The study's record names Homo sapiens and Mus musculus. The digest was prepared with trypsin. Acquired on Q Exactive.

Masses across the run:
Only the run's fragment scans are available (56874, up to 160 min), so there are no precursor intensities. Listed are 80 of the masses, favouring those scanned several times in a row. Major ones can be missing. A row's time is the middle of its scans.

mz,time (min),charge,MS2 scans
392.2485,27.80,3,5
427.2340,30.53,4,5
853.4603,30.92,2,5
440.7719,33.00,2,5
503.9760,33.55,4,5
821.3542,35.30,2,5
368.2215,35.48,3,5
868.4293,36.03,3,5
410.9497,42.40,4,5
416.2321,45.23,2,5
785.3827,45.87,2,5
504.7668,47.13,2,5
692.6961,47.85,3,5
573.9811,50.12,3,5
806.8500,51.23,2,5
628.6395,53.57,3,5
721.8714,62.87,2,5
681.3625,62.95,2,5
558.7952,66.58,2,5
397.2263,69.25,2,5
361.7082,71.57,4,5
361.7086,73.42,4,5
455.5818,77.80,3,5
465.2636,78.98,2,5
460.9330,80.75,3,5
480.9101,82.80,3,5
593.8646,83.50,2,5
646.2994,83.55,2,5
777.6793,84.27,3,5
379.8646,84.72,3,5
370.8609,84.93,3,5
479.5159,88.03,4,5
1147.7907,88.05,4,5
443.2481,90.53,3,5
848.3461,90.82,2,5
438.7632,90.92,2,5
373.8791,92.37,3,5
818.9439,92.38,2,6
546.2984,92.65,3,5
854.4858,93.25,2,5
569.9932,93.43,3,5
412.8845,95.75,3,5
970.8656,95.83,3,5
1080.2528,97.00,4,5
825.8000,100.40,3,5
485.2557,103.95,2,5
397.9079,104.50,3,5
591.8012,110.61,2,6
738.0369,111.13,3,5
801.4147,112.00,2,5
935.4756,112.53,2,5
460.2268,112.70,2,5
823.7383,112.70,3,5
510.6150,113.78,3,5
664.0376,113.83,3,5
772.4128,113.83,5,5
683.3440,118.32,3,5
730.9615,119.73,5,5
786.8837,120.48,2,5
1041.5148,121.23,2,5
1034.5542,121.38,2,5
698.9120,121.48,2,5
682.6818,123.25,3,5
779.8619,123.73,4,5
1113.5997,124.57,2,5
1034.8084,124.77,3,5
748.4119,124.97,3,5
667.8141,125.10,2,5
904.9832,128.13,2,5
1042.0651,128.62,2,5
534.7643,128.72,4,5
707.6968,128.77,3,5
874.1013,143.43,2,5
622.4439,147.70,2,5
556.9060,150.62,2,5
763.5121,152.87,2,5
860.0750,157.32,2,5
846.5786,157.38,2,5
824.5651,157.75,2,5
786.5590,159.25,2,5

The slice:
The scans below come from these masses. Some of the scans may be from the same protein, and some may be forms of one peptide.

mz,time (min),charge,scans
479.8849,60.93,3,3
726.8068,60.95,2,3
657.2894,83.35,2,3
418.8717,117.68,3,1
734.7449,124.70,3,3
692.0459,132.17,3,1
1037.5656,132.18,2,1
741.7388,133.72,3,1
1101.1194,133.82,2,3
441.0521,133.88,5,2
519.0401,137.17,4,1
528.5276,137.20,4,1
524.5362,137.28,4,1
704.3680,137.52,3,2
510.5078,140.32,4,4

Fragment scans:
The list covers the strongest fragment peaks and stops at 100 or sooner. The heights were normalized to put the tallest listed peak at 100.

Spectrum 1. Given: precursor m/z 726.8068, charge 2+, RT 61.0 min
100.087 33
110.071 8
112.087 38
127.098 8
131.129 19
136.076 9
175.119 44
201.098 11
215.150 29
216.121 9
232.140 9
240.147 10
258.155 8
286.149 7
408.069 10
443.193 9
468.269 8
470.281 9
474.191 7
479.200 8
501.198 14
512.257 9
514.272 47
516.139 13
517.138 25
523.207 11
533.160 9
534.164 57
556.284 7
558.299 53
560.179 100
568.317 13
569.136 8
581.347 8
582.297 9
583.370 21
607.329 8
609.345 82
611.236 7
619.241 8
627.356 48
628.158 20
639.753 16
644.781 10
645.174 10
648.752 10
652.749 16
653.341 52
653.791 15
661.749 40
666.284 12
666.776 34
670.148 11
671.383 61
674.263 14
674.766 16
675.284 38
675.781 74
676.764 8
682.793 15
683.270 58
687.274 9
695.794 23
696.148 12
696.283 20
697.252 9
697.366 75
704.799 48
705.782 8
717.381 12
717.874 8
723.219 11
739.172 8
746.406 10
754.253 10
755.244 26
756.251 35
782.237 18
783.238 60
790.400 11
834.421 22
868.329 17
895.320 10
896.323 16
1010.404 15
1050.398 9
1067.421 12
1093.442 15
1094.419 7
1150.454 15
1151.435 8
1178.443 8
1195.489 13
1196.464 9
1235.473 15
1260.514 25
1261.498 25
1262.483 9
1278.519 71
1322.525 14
Interpretation: no confident match

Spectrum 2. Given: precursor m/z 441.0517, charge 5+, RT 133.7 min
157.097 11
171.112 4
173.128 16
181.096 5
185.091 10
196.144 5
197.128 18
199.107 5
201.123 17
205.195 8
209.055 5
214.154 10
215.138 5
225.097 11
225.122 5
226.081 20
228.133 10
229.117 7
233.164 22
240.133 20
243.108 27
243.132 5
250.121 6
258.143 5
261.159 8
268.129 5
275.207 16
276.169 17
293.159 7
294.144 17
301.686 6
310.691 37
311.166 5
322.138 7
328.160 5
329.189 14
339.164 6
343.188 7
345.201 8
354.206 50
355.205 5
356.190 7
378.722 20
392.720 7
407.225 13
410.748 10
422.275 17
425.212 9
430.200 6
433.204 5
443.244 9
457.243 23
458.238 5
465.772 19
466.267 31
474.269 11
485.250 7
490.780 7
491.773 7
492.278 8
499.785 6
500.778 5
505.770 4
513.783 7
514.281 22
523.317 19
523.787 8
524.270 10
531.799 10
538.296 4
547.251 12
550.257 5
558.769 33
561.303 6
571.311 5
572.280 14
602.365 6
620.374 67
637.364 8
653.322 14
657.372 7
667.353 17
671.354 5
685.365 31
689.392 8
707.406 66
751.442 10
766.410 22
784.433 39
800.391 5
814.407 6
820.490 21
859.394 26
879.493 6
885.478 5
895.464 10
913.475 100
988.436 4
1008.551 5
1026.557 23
Interpretation: FLSHSLVELLNQISPTFKK [0.99]
Protein: Clustered mitochondria protein homolog (CLUH, O75153)
Fragment annotation: 275.207 (y2); 422.275 (y3); 523.317 (y4); 620.374 (y5); 310.691 (y5++); 707.406 (y6); 354.206 (y6++); 820.490 (y7); 410.748 (y7++); 531.799 (y9++); 261.159 (b2); 485.250 (b4); 572.280 (b5); 685.365 (b6); 343.188 (b6++); 784.433 (b7); 392.720 (b7++); 913.475 (b8); 457.243 (b8++); 1026.557 (b9); 513.783 (b9++); 602.365 (y5-H2O); 301.686 (y5-H2O++); 689.392 (y6-H2O); 345.201 (y6-H2O++); 465.772 (y8-H2O++); 466.267 (y8-NH3++); 667.353 (b6-H2O); 895.464 (b8-H2O); 1008.551 (b9-H2O); 233.164 (a2); 657.372 (a6); 885.478 (a8); 157.097 (internal SP-CO); 171.112 (internal PT-CO); 173.128 (internal LS-CO); 181.096 (internal PT-H2O); 185.091 (internal SP); 199.107 (internal PT); 201.123 (internal LS); 215.138 (internal EL-CO); 225.097 (internal SH); 225.122 (internal EL-H2O); 228.133 (internal LN); 229.117 (internal VE); 243.108 (internal NQ); 243.132 (internal EL); 276.169 (internal FK); 356.190 (internal LNQ); 425.212 (internal LSHS); 433.204 (internal SPTF); 474.269 (internal PTFK)

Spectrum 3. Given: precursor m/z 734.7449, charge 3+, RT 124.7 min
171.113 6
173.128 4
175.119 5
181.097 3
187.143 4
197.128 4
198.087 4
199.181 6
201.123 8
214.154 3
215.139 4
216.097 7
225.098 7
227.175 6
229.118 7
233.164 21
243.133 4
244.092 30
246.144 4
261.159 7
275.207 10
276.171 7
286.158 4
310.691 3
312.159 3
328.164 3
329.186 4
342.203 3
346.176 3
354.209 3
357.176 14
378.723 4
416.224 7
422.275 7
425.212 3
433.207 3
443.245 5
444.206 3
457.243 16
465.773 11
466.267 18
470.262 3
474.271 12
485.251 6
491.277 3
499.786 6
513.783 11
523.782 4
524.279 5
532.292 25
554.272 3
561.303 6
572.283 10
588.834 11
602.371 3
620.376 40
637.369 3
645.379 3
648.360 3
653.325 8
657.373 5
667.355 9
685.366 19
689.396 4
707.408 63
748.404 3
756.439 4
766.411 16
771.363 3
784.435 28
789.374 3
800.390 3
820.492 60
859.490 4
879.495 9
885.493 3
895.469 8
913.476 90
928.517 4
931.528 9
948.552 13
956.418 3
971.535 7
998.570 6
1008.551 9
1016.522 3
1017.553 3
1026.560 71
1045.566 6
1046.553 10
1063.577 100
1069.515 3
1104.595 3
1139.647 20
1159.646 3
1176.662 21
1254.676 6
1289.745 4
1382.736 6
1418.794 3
Compared with scan 2, the neutral mass is about 0.99 Da heavier. The peaks in common include scan 2's b9++, y2, y3, y5, y5++, y6, y6++ and y7. Shifted by that mass, divided by the ion's charge: scan 2's y9++ to 532.292.
Interpretation: FLSHSLVELLN[+0.9840]QISPTFKK [0.99]
Protein: Clustered mitochondria protein homolog (CLUH, O75153)
Fragment annotation: 275.207 (y2); 422.275 (y3); 620.376 (y5); 310.691 (y5++); 707.408 (y6); 354.209 (y6++); 820.492 (y7); 948.552 (y8); 1063.577 (y9); 532.292 (y9++); 1176.662 (y10); 588.834 (y10++); 1289.745 (y11); 645.379 (y11++); 1418.794 (y12); 859.490 (y15++); 971.535 (y17++); 261.159 (b2); 485.251 (b4); 572.283 (b5); 685.366 (b6); 784.435 (b7); 913.476 (b8); 457.243 (b8++); 1026.560 (b9); 513.783 (b9++); 1139.647 (b10); 1254.676 (b11); 1382.736 (b12); 748.404 (b13++); 602.371 (y5-H2O); 689.396 (y6-H2O); 931.528 (y8-NH3); 465.773 (y8-H2O++); 466.267 (y8-NH3++); 1045.566 (y9-H2O); 1046.553 (y9-NH3); 523.782 (y9-NH3++); 554.272 (b5-H2O); 667.355 (b6-H2O); 895.469 (b8-H2O); 1008.551 (b9-H2O); 233.164 (a2); 657.373 (a6); 756.439 (a7); 998.570 (a9); 173.128 (internal LS-CO); 199.181 (internal LL-CO); 201.123 (internal LS); 215.139 (internal EL-CO); 216.097 (internal N[+0.9840]Q-CO); 225.098 (internal SH); 227.175 (internal LL); 229.118 (internal VE); 243.133 (internal EL); 244.092 (internal N[+0.9840]Q); 276.171 (internal FK); 328.164 (internal PTF-H2O); 342.203 (internal LVE); 346.176 (internal PTF); 357.176 (internal LN[+0.9840]Q); 425.212 (internal LSHS); 433.207 (internal SPTF); 444.206 (internal N[+0.9840]QIS); 470.262 (internal LLN[+0.9840]Q); 474.271 (internal PTFK)

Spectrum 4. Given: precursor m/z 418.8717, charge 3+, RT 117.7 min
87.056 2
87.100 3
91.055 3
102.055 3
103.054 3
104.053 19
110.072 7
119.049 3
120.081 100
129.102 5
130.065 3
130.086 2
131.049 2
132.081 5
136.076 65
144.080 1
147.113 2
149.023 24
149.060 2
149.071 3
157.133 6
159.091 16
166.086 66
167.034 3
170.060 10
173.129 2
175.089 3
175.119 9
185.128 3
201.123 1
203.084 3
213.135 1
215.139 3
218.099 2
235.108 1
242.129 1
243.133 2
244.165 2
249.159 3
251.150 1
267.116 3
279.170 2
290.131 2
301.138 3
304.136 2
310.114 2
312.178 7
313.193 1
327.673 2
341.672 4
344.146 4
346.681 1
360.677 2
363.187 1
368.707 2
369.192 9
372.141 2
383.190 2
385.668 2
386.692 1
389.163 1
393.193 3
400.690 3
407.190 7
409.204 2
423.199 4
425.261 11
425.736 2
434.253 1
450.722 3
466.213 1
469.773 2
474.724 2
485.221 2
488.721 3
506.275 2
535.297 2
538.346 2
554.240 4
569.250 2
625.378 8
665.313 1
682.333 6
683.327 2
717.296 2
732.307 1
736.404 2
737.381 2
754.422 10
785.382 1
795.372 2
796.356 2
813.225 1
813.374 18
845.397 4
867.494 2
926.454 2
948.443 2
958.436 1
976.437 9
Interpretation: KMHGDLMYLF [0.95]
Protein: Clustered mitochondria protein homolog (CLUH, O75153)
Fragment annotation: 166.086 (y1); 279.170 (y2); 569.250 (b5); 682.333 (b6); 341.672 (b6++); 813.374 (b7); 407.190 (b7++); 976.437 (b8); 488.721 (b8++); 242.129 (b2-H2O); 665.313 (b6-NH3); 785.382 (a7); 948.443 (a8); 310.114 (internal HGD); 423.199 (internal HGDL); 104.053 (Imm-M); 110.072 (Imm-H); 120.081 (Imm-F); 136.076 (Imm-Y)

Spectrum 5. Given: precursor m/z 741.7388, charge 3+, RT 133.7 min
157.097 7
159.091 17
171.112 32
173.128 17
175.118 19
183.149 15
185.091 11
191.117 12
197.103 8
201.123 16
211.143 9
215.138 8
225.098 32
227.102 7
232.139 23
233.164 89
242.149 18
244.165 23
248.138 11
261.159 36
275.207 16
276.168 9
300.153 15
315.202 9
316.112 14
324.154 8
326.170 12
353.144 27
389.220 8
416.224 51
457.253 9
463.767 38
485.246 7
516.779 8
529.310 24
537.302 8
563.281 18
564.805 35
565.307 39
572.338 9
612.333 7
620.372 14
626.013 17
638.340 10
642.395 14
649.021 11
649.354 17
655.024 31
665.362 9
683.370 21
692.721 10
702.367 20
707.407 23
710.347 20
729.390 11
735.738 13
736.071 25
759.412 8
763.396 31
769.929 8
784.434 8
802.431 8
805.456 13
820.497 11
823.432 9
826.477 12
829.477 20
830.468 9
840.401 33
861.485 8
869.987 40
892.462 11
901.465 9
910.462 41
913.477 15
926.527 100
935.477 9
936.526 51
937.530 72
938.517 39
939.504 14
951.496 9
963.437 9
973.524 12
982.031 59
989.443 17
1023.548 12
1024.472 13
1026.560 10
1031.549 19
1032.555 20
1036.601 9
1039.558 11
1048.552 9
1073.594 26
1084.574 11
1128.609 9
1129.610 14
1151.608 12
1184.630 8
Interpretation: none found

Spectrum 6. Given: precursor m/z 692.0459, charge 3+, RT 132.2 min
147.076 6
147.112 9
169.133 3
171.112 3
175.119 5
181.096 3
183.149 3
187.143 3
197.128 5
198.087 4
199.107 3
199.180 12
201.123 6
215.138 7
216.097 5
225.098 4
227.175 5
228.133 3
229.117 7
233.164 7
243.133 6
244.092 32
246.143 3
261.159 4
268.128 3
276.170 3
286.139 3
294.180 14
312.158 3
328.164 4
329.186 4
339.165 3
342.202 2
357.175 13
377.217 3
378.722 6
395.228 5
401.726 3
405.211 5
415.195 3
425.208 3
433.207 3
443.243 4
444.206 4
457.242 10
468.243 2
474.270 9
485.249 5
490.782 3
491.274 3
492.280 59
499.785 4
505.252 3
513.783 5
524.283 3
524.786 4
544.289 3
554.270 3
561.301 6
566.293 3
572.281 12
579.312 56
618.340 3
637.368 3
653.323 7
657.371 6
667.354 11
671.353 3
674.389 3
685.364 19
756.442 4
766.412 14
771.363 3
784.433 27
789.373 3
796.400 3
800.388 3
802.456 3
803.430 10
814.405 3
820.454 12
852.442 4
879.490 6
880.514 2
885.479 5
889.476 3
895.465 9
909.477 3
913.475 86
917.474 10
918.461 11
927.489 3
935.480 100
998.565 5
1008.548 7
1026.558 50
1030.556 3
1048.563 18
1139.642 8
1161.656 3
Relative to scan 3, this peptide measures about 128.10 Da lighter. Recurring here: that scan's b5, b6, b7, b8, b8++, b9, b9++ and b10. Moved by the same mass: scan 3's y2 to 147.112 (y1 here), y3 to 294.180 (y2 here), y5 to 492.280 (y4 here), y6 to 579.312 (y5 here), y8 to 820.454 (y7 here).
Interpretation: FLSHSLVELLN[+0.9840]QISPTFK [0.99]
Protein: Clustered mitochondria protein homolog (CLUH, O75153)
Fragment annotation: 147.112 (y1); 294.180 (y2); 395.228 (y3); 492.280 (y4); 579.312 (y5); 820.454 (y7); 935.480 (y8); 468.243 (y8++); 1048.563 (y9); 524.786 (y9++); 1161.656 (y10); 261.159 (b2); 485.249 (b4); 572.281 (b5); 685.364 (b6); 784.433 (b7); 913.475 (b8); 457.242 (b8++); 1026.558 (b9); 513.783 (b9++); 1139.642 (b10); 276.170 (y2-H2O); 377.217 (y3-H2O); 474.270 (y4-H2O); 561.301 (y5-H2O); 674.389 (y6-H2O); 803.430 (y7-NH3); 401.726 (y7-H2O++); 917.474 (y8-H2O); 918.461 (y8-NH3); 1030.556 (y9-H2O); 554.270 (b5-H2O); 667.354 (b6-H2O); 895.465 (b8-H2O); 1008.548 (b9-H2O); 233.164 (a2); 544.289 (a5); 657.371 (a6); 756.442 (a7); 885.479 (a8); 998.565 (a9); 171.112 (internal PT-CO); 181.096 (internal PT-H2O); 199.107 (internal PT); 199.180 (internal LL-CO); 201.123 (internal LS); 215.138 (internal EL-CO); 216.097 (internal N[+0.9840]Q-CO); 225.098 (internal SH); 227.175 (internal LL); 229.117 (internal VE); 243.133 (internal EL); 244.092 (internal N[+0.9840]Q); 268.128 (internal SPT-H2O); 286.139 (internal SPT); 342.202 (internal LVE); 357.175 (internal LN[+0.9840]Q); 433.207 (internal SPTF); 444.206 (internal N[+0.9840]QIS)

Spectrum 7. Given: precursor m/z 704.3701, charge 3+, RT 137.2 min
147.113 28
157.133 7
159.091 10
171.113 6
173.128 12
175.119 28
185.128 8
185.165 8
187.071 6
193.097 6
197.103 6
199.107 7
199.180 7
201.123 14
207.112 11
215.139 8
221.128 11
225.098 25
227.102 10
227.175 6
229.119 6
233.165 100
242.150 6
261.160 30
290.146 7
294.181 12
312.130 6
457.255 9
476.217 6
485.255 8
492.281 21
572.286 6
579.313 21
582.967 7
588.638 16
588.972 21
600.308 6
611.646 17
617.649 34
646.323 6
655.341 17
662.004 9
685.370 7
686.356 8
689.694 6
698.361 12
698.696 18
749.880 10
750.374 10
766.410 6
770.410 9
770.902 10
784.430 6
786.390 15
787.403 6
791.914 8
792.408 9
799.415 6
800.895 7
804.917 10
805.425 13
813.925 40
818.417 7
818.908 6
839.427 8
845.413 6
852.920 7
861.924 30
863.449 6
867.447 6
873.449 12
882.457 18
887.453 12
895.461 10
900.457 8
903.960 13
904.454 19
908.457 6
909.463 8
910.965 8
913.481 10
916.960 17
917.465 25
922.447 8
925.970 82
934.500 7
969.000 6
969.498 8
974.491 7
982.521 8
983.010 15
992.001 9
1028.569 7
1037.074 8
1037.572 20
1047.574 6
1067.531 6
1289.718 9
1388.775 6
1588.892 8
Relative to scan 6, this peptide measures about 36.97 Da heavier. Shared peaks include that scan's b4, b5, b6, b7, y1, y2, y4 and y5.
Interpretation: FLSHSLVELLNQISPTFK, carrying a potassium ion in place of a proton (+37.956 Da) at an undetermined site [0.90]
Protein: Clustered mitochondria protein homolog (CLUH, O75153)
Fragment annotation: 147.113 (y1); 294.181 (y2); 492.281 (y4); 579.313 (y5); 934.500 (y8); 1047.574 (y9); 770.410 (y13++); 813.925 (y14++); 882.457 (y15++); 588.638 (y15+++); 925.970 (y16++); 617.649 (y16+++); 982.521 (y17++); 261.160 (b2); 485.255 (b4); 572.286 (b5); 685.370 (b6); 784.430 (b7); 476.217 (b8++); 646.323 (b11++); 909.463 (b16++); 983.010 (b17++); 917.465 (y8-NH3); 655.341 (y11-H2O++); 804.917 (y14-H2O++); 805.425 (y14-NH3++); 873.449 (y15-H2O++); 916.960 (y16-H2O++); 766.410 (b7-H2O); 900.457 (b16-H2O++); 974.491 (b17-NH3++); 233.165 (a2); 457.255 (a4); 698.361 (precursor-H2O+++); 698.696 (precursor-NH3+++); 171.113 (internal PT-CO); 173.128 (internal LS-CO); 197.103 (internal SH-CO); 199.107 (internal PT); 199.180 (internal LL-CO); 201.123 (internal LS); 225.098 (internal SH); 227.175 (internal LL); 242.150 (internal QI); 312.130 (internal SHS); 588.972 (y15+++ isotope)

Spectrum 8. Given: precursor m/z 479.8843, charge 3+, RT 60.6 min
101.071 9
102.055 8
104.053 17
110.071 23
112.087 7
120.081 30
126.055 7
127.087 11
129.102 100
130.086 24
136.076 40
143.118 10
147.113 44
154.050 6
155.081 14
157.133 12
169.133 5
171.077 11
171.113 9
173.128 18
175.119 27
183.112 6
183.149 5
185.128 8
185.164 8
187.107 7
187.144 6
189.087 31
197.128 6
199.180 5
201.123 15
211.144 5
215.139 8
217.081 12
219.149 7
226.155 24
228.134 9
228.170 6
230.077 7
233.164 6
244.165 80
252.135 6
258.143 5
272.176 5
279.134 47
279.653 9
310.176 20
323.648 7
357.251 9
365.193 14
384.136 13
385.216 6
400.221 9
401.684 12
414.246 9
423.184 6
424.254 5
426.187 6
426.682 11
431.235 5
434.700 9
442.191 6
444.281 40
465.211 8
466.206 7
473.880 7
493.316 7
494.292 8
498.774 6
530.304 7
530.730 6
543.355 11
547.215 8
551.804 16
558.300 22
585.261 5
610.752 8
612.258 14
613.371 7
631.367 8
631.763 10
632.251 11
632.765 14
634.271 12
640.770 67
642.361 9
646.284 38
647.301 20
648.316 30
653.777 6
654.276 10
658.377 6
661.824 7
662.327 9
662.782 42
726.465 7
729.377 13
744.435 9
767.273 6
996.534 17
Interpretation: LGYEEHIPGQTR, carrying a calcium ion in place of two protons (+37.947 Da) at an undetermined site [0.30]
Protein: Clustered mitochondria protein homolog (CLUH, O75153), if the peptide is right
Fragment annotation: 175.119 (y1); 558.300 (y5); 279.653 (y5++); 634.271 (y10++); 423.184 (y10+++); 662.782 (y11++); 442.191 (y11+++); 171.113 (b2); 767.273 (b6); 384.136 (b6++); 653.777 (y11-H2O++); 654.276 (y11-NH3++); 143.118 (a2); 473.880 (precursor-H2O+++); 101.071 (Imm-Q); 102.055 (Imm-E); 110.071 (Imm-H); 112.087 (Imm-R-NH3); 136.076 (Imm-Y)

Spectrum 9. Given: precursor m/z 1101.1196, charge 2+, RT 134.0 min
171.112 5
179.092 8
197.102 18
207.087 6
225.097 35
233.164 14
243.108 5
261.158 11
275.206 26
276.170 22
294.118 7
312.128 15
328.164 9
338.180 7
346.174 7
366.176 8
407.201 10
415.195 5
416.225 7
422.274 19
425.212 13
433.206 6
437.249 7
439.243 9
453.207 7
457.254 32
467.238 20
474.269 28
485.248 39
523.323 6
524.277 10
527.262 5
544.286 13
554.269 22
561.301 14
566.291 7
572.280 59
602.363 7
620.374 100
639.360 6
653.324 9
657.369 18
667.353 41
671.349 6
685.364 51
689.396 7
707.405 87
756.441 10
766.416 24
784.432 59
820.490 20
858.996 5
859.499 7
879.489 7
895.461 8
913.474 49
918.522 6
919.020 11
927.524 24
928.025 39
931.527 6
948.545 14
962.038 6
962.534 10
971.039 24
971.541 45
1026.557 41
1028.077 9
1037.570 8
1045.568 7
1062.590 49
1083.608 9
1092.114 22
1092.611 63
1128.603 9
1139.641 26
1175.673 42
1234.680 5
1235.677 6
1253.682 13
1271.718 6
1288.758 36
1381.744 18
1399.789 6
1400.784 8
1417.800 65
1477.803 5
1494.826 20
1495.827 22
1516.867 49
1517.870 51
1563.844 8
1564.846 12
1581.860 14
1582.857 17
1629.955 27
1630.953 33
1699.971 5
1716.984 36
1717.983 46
The same neutral mass as scan 2, at another charge and at about the same time. Shared peaks include that scan's b8, b9, y2, y3, y4, y5, y6 and y7.
Interpretation: FLSHSLVELLNQISPTFKK [0.99]
Protein: Clustered mitochondria protein homolog (CLUH, O75153)
Fragment annotation: 275.206 (y2); 422.274 (y3); 523.323 (y4); 620.374 (y5); 707.405 (y6); 820.490 (y7); 948.545 (y8); 1062.590 (y9); 1175.673 (y10); 1288.758 (y11); 1417.800 (y12); 1516.867 (y13); 1629.955 (y14); 1716.984 (y15); 858.996 (y15++); 927.524 (y16++); 971.039 (y17++); 261.158 (b2); 485.248 (b4); 572.280 (b5); 685.364 (b6); 784.432 (b7); 913.474 (b8); 1026.557 (b9); 1139.641 (b10); 1253.682 (b11); 1381.744 (b12); 1494.826 (b13); 1581.860 (b14); 602.363 (y5-H2O); 689.396 (y6-H2O); 931.527 (y8-NH3); 1045.568 (y9-NH3); 1399.789 (y12-H2O); 1400.784 (y12-NH3); 918.522 (y16-H2O++); 962.038 (y17-H2O++); 962.534 (y17-NH3++); 467.238 (b4-H2O); 554.269 (b5-H2O); 667.353 (b6-H2O); 766.416 (b7-H2O); 895.461 (b8-H2O); 1235.677 (b11-H2O); 1477.803 (b13-NH3); 1563.844 (b14-H2O); 233.164 (a2); 457.254 (a4); 544.286 (a5); 657.369 (a6); 756.441 (a7); 1092.114 (precursor-H2O++); 1092.611 (precursor-NH3++); 197.102 (internal SH-CO); 207.087 (internal SH-H2O); 225.097 (internal SH); 243.108 (internal NQ); 276.170 (internal FK); 294.118 (internal SHS-H2O); 312.128 (internal SHS); 328.164 (internal PTF-H2O); 338.180 (internal LSH); 346.174 (internal PTF); 425.212 (internal LSHS); 433.206 (internal SPTF); 437.249 (internal HSLV); 474.269 (internal PTFK); 859.499 (y15++ isotope); 919.020 (y16-H2O++ isotope); 928.025 (y16++ isotope); 971.541 (y17++ isotope); 1495.827 (b13 isotope); 1517.870 (y13 isotope); 1564.846 (b14-H2O isotope); 1582.857 (b14 isotope); 1630.953 (y14 isotope); 1717.983 (y15 isotope)

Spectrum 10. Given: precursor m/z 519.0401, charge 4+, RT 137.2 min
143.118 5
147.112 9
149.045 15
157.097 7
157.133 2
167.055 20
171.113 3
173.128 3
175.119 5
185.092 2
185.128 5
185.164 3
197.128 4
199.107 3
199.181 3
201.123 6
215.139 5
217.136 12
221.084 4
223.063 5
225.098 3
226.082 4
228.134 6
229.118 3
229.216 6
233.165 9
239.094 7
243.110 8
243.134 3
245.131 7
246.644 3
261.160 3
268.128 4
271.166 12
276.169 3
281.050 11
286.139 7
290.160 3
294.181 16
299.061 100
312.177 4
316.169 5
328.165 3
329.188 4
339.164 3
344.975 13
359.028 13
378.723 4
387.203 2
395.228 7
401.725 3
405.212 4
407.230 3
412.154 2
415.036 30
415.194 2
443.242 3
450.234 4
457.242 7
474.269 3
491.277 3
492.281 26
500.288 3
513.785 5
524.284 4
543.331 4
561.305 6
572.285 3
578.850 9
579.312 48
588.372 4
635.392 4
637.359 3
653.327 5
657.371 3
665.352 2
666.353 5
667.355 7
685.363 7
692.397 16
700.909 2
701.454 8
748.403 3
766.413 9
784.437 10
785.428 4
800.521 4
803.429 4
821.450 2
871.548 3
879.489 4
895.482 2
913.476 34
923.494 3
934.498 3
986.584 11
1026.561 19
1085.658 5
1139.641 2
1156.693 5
Compared with scan 6, this peptide measures about 0.98 Da lighter. Shared peaks include that scan's b9, b9++, b10, y1, y2, y3, y4 and y5. Shifted by that mass: that scan's y8 to 934.498.
Interpretation: FLSHSLVELLNQISPTFK [0.99]
Protein: Clustered mitochondria protein homolog (CLUH, O75153)
Fragment annotation: 147.112 (y1); 294.181 (y2); 395.228 (y3); 492.281 (y4); 246.644 (y4++); 579.312 (y5); 290.160 (y5++); 692.397 (y6); 934.498 (y8); 261.160 (b2); 572.285 (b5); 685.363 (b6); 784.437 (b7); 913.476 (b8); 457.242 (b8++); 1026.561 (b9); 513.785 (b9++); 1139.641 (b10); 276.169 (y2-H2O); 474.269 (y4-H2O); 561.305 (y5-H2O); 803.429 (y7-NH3); 401.725 (y7-H2O++); 667.355 (b6-H2O); 233.165 (a2); 657.371 (a6); 268.128 (internal SPT-H2O); 286.139 (internal SPT)

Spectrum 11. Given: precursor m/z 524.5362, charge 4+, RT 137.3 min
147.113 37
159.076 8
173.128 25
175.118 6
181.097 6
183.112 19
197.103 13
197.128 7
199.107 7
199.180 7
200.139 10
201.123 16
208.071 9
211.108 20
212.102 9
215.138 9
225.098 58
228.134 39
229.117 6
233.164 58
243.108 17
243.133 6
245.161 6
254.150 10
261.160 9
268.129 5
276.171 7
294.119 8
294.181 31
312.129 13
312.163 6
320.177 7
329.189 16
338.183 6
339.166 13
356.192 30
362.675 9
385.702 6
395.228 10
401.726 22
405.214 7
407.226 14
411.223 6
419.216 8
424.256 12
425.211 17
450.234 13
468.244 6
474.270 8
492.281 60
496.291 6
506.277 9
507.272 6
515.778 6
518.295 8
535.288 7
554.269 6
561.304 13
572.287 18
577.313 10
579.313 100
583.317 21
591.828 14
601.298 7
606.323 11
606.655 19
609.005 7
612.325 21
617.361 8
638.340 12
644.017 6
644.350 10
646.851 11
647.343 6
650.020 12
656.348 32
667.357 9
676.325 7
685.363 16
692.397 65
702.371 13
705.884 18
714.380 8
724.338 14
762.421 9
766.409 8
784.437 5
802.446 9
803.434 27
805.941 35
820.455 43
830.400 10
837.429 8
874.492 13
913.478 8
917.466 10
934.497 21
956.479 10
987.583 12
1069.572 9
Interpretation: none found

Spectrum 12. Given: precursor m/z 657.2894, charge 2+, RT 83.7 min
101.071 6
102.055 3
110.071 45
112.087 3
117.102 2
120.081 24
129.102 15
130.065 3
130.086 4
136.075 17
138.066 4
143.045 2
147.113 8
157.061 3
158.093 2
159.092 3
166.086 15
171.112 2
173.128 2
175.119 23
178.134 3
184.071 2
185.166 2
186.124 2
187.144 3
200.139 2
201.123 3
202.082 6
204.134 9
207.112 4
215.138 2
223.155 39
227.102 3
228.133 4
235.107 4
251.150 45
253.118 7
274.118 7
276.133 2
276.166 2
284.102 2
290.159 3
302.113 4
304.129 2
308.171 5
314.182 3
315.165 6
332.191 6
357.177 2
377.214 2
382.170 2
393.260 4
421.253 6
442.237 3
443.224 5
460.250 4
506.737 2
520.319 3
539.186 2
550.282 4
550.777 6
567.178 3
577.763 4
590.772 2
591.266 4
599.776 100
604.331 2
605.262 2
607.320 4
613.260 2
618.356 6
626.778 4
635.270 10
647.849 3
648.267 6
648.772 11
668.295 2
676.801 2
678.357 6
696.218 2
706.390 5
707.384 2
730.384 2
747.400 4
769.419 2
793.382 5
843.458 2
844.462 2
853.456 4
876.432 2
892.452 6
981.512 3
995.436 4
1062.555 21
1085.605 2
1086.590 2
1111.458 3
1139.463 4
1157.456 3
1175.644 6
Interpretation: no peptide assigned

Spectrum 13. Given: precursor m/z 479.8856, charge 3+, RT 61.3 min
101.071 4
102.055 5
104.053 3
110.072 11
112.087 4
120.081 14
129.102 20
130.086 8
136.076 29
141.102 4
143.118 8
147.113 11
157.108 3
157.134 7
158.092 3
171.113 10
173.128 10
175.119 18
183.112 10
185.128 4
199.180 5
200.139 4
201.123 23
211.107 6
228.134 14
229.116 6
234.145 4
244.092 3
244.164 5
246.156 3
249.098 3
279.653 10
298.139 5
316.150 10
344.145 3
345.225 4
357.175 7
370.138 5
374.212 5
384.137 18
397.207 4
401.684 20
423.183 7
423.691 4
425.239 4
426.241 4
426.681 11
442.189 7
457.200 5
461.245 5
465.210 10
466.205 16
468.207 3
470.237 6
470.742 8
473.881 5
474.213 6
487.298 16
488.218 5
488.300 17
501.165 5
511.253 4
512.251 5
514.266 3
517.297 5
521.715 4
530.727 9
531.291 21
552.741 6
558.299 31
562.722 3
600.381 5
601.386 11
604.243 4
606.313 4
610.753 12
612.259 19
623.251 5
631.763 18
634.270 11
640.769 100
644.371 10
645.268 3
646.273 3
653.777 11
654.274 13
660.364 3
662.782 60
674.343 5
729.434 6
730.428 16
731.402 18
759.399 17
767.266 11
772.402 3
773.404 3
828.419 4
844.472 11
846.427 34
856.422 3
Interpretation: LGYEEHIPGQTR with a calcium ion in place of two protons (+37.947 Da) (unlocalised) [0.90]
Protein: Clustered mitochondria protein homolog (CLUH, O75153)
Fragment annotation: 175.119 (y1); 461.245 (y4); 558.299 (y5); 279.653 (y5++); 488.218 (y8++); 552.741 (y9++); 634.270 (y10++); 423.183 (y10+++); 662.782 (y11++); 442.189 (y11+++); 171.113 (b2); 767.266 (b6); 384.137 (b6++); 157.108 (y1-H2O); 158.092 (y1-NH3); 653.777 (y11-H2O++); 654.274 (y11-NH3++); 143.118 (a2); 473.881 (precursor-H2O+++); 474.213 (precursor-NH3+++); 101.071 (Imm-Q); 102.055 (Imm-E); 110.072 (Imm-H); 112.087 (Imm-R-NH3); 136.076 (Imm-Y)

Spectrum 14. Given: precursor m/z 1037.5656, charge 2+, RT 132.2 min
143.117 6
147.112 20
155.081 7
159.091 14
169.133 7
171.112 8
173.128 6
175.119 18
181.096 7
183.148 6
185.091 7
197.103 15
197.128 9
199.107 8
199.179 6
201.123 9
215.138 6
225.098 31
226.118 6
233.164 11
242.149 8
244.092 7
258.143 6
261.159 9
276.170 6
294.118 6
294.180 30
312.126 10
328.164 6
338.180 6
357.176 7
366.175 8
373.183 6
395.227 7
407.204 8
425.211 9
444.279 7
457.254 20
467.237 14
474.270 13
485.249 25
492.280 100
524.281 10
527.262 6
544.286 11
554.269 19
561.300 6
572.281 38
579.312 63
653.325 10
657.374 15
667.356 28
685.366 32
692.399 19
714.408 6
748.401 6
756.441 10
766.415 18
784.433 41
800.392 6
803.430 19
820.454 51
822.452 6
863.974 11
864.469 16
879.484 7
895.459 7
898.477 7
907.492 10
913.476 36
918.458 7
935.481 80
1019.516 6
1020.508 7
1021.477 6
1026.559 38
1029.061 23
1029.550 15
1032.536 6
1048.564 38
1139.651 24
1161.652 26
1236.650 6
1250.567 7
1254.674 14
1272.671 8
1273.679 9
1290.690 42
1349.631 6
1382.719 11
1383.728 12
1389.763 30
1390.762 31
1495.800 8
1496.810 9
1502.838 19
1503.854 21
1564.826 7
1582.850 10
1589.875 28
The same neutral mass as scan 6, at another charge and at about the same time. The peaks in common include that scan's y2, y3, y4, y5, y7, y8, y9 and y10.
Interpretation: FLSHSLVELLN[+0.9840]QISPTFK [0.99]
Protein: Clustered mitochondria protein homolog (CLUH, O75153)
Fragment annotation: 147.112 (y1); 294.180 (y2); 395.227 (y3); 492.280 (y4); 579.312 (y5); 692.399 (y6); 820.454 (y7); 935.481 (y8); 1048.564 (y9); 1161.652 (y10); 1290.690 (y11); 1389.763 (y12); 1502.838 (y13); 1589.875 (y14); 863.974 (y15++); 907.492 (y16++); 261.159 (b2); 485.249 (b4); 572.281 (b5); 685.366 (b6); 784.433 (b7); 913.476 (b8); 1026.559 (b9); 1139.651 (b10); 1254.674 (b11); 1382.719 (b12); 1495.800 (b13); 1582.850 (b14); 276.170 (y2-H2O); 474.270 (y4-H2O); 561.300 (y5-H2O); 803.430 (y7-NH3); 918.458 (y8-NH3); 1272.671 (y11-H2O); 898.477 (y16-H2O++); 467.237 (b4-H2O); 554.269 (b5-H2O); 667.356 (b6-H2O); 766.415 (b7-H2O); 895.459 (b8-H2O); 1236.650 (b11-H2O); 1564.826 (b14-H2O); 233.164 (a2); 457.254 (a4); 544.286 (a5); 657.374 (a6); 756.441 (a7); 171.112 (internal PT-CO); 173.128 (internal LS-CO); 181.096 (internal PT-H2O); 185.091 (internal SP); 197.103 (internal SH-CO); 199.107 (internal PT); 201.123 (internal LS); 225.098 (internal SH); 242.149 (internal QI); 244.092 (internal N[+0.9840]Q); 338.180 (internal LSH); 357.176 (internal LN[+0.9840]Q); 425.211 (internal LSHS); 864.469 (y15++ isotope); 1273.679 (y11-H2O isotope); 1383.728 (b12 isotope); 1390.762 (y12 isotope); 1496.810 (b13 isotope)

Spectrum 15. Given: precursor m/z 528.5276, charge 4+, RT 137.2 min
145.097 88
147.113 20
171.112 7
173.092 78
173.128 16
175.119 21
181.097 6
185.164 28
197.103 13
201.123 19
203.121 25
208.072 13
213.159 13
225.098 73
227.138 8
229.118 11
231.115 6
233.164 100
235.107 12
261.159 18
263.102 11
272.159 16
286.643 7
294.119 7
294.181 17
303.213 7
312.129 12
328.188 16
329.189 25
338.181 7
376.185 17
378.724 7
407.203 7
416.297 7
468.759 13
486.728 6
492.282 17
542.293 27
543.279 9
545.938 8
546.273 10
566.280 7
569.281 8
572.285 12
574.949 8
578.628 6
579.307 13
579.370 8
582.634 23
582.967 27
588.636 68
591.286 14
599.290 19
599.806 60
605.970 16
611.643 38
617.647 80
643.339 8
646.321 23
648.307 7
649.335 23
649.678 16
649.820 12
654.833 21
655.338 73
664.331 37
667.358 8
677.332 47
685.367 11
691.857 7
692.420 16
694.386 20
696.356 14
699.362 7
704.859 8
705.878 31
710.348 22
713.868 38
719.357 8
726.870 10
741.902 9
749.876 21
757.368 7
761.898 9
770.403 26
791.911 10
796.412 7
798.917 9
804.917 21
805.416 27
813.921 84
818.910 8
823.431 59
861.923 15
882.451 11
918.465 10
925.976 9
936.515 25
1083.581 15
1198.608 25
Interpretation: unassigned

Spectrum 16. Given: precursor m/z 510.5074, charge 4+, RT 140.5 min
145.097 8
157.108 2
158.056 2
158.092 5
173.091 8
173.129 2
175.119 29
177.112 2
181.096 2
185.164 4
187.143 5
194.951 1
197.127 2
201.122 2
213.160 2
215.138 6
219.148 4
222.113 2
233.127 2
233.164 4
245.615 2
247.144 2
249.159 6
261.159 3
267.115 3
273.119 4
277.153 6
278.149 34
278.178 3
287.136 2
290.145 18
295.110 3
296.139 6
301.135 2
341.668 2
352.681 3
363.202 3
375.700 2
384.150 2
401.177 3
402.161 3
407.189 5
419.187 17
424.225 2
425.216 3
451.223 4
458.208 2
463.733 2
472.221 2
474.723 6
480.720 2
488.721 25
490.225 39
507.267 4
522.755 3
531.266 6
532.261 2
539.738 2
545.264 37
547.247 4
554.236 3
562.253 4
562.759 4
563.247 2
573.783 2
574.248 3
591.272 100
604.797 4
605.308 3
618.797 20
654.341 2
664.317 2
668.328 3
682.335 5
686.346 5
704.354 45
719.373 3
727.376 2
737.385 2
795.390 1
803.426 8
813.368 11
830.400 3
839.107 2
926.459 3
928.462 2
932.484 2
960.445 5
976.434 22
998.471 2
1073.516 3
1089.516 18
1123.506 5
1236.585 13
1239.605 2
Against scan 4, this peptide measures about 784.41 Da heavier. The peaks in common include that scan's b6, b6++, b7, b7++, b8 and b8++.
Interpretation: KMHGDLMYLFVITAEDR [0.99]
Protein: Clustered mitochondria protein homolog (CLUH, O75153)
Fragment annotation: 175.119 (y1); 290.145 (y2); 419.187 (y3); 490.225 (y4); 245.615 (y4++); 591.272 (y5); 296.139 (y5++); 704.354 (y6); 352.681 (y6++); 803.426 (y7); 682.335 (b6); 341.668 (b6++); 813.368 (b7); 407.189 (b7++); 976.434 (b8); 488.721 (b8++); 1089.516 (b9); 545.264 (b9++); 1236.585 (b10); 618.797 (b10++); 668.328 (b11++); 157.108 (y1-H2O); 158.092 (y1-NH3); 273.119 (y2-NH3); 401.177 (y3-H2O); 402.161 (y3-NH3); 574.248 (y5-NH3); 287.136 (y5-H2O++); 686.346 (y6-H2O); 932.484 (y8-H2O); 605.308 (y10-NH3++); 727.376 (y12-NH3++); 664.317 (b6-H2O); 654.341 (a6); 145.097 (internal TA-CO); 173.091 (internal TA); 185.164 (internal VI-CO); 187.143 (internal IT-CO); 197.127 (internal IT-H2O); 213.160 (internal VI); 215.138 (internal IT); 219.148 (internal FV-CO); 233.164 (internal LF-CO); 247.144 (internal FV); 249.159 (internal YL-CO); 261.159 (internal LF); 267.115 (internal MY-CO); 277.153 (internal YL); 295.110 (internal MY)

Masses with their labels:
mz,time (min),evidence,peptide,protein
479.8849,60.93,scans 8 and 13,LGYEEHIPGQTR + a calcium ion in place of two protons (+37.947 Da) (site open),CLUH
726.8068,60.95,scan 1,unknown,-
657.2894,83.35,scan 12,unknown,-
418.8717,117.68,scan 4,KMHGDLMYLF,CLUH
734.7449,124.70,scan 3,FLSHSLVELLN[+0.9840]QISPTFKK,CLUH
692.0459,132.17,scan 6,FLSHSLVELLN[+0.9840]QISPTFK,CLUH
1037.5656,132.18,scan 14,FLSHSLVELLN[+0.9840]QISPTFK,CLUH
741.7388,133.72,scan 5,unknown,-
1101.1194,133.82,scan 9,FLSHSLVELLNQISPTFKK,CLUH
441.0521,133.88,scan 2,FLSHSLVELLNQISPTFKK,CLUH
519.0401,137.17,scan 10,FLSHSLVELLNQISPTFK,CLUH
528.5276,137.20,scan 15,unknown,-
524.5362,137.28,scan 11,unknown,-
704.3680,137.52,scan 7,"FLSHSLVELLNQISPTFK plus a potassium ion in place of a proton (+37.956 Da), site not determined",CLUH
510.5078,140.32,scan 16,KMHGDLMYLFVITAEDR,CLUH

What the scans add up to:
- Scans 2, 3, 4, 6, 7, 9, 10, 13, 14 and 16: 5 peptides of Clustered mitochondria protein homolog (CLUH, O75153). These scans cover residues 231-247, 277-295 and 344-355 of its 1309 residues. Scan 8 may belong here too.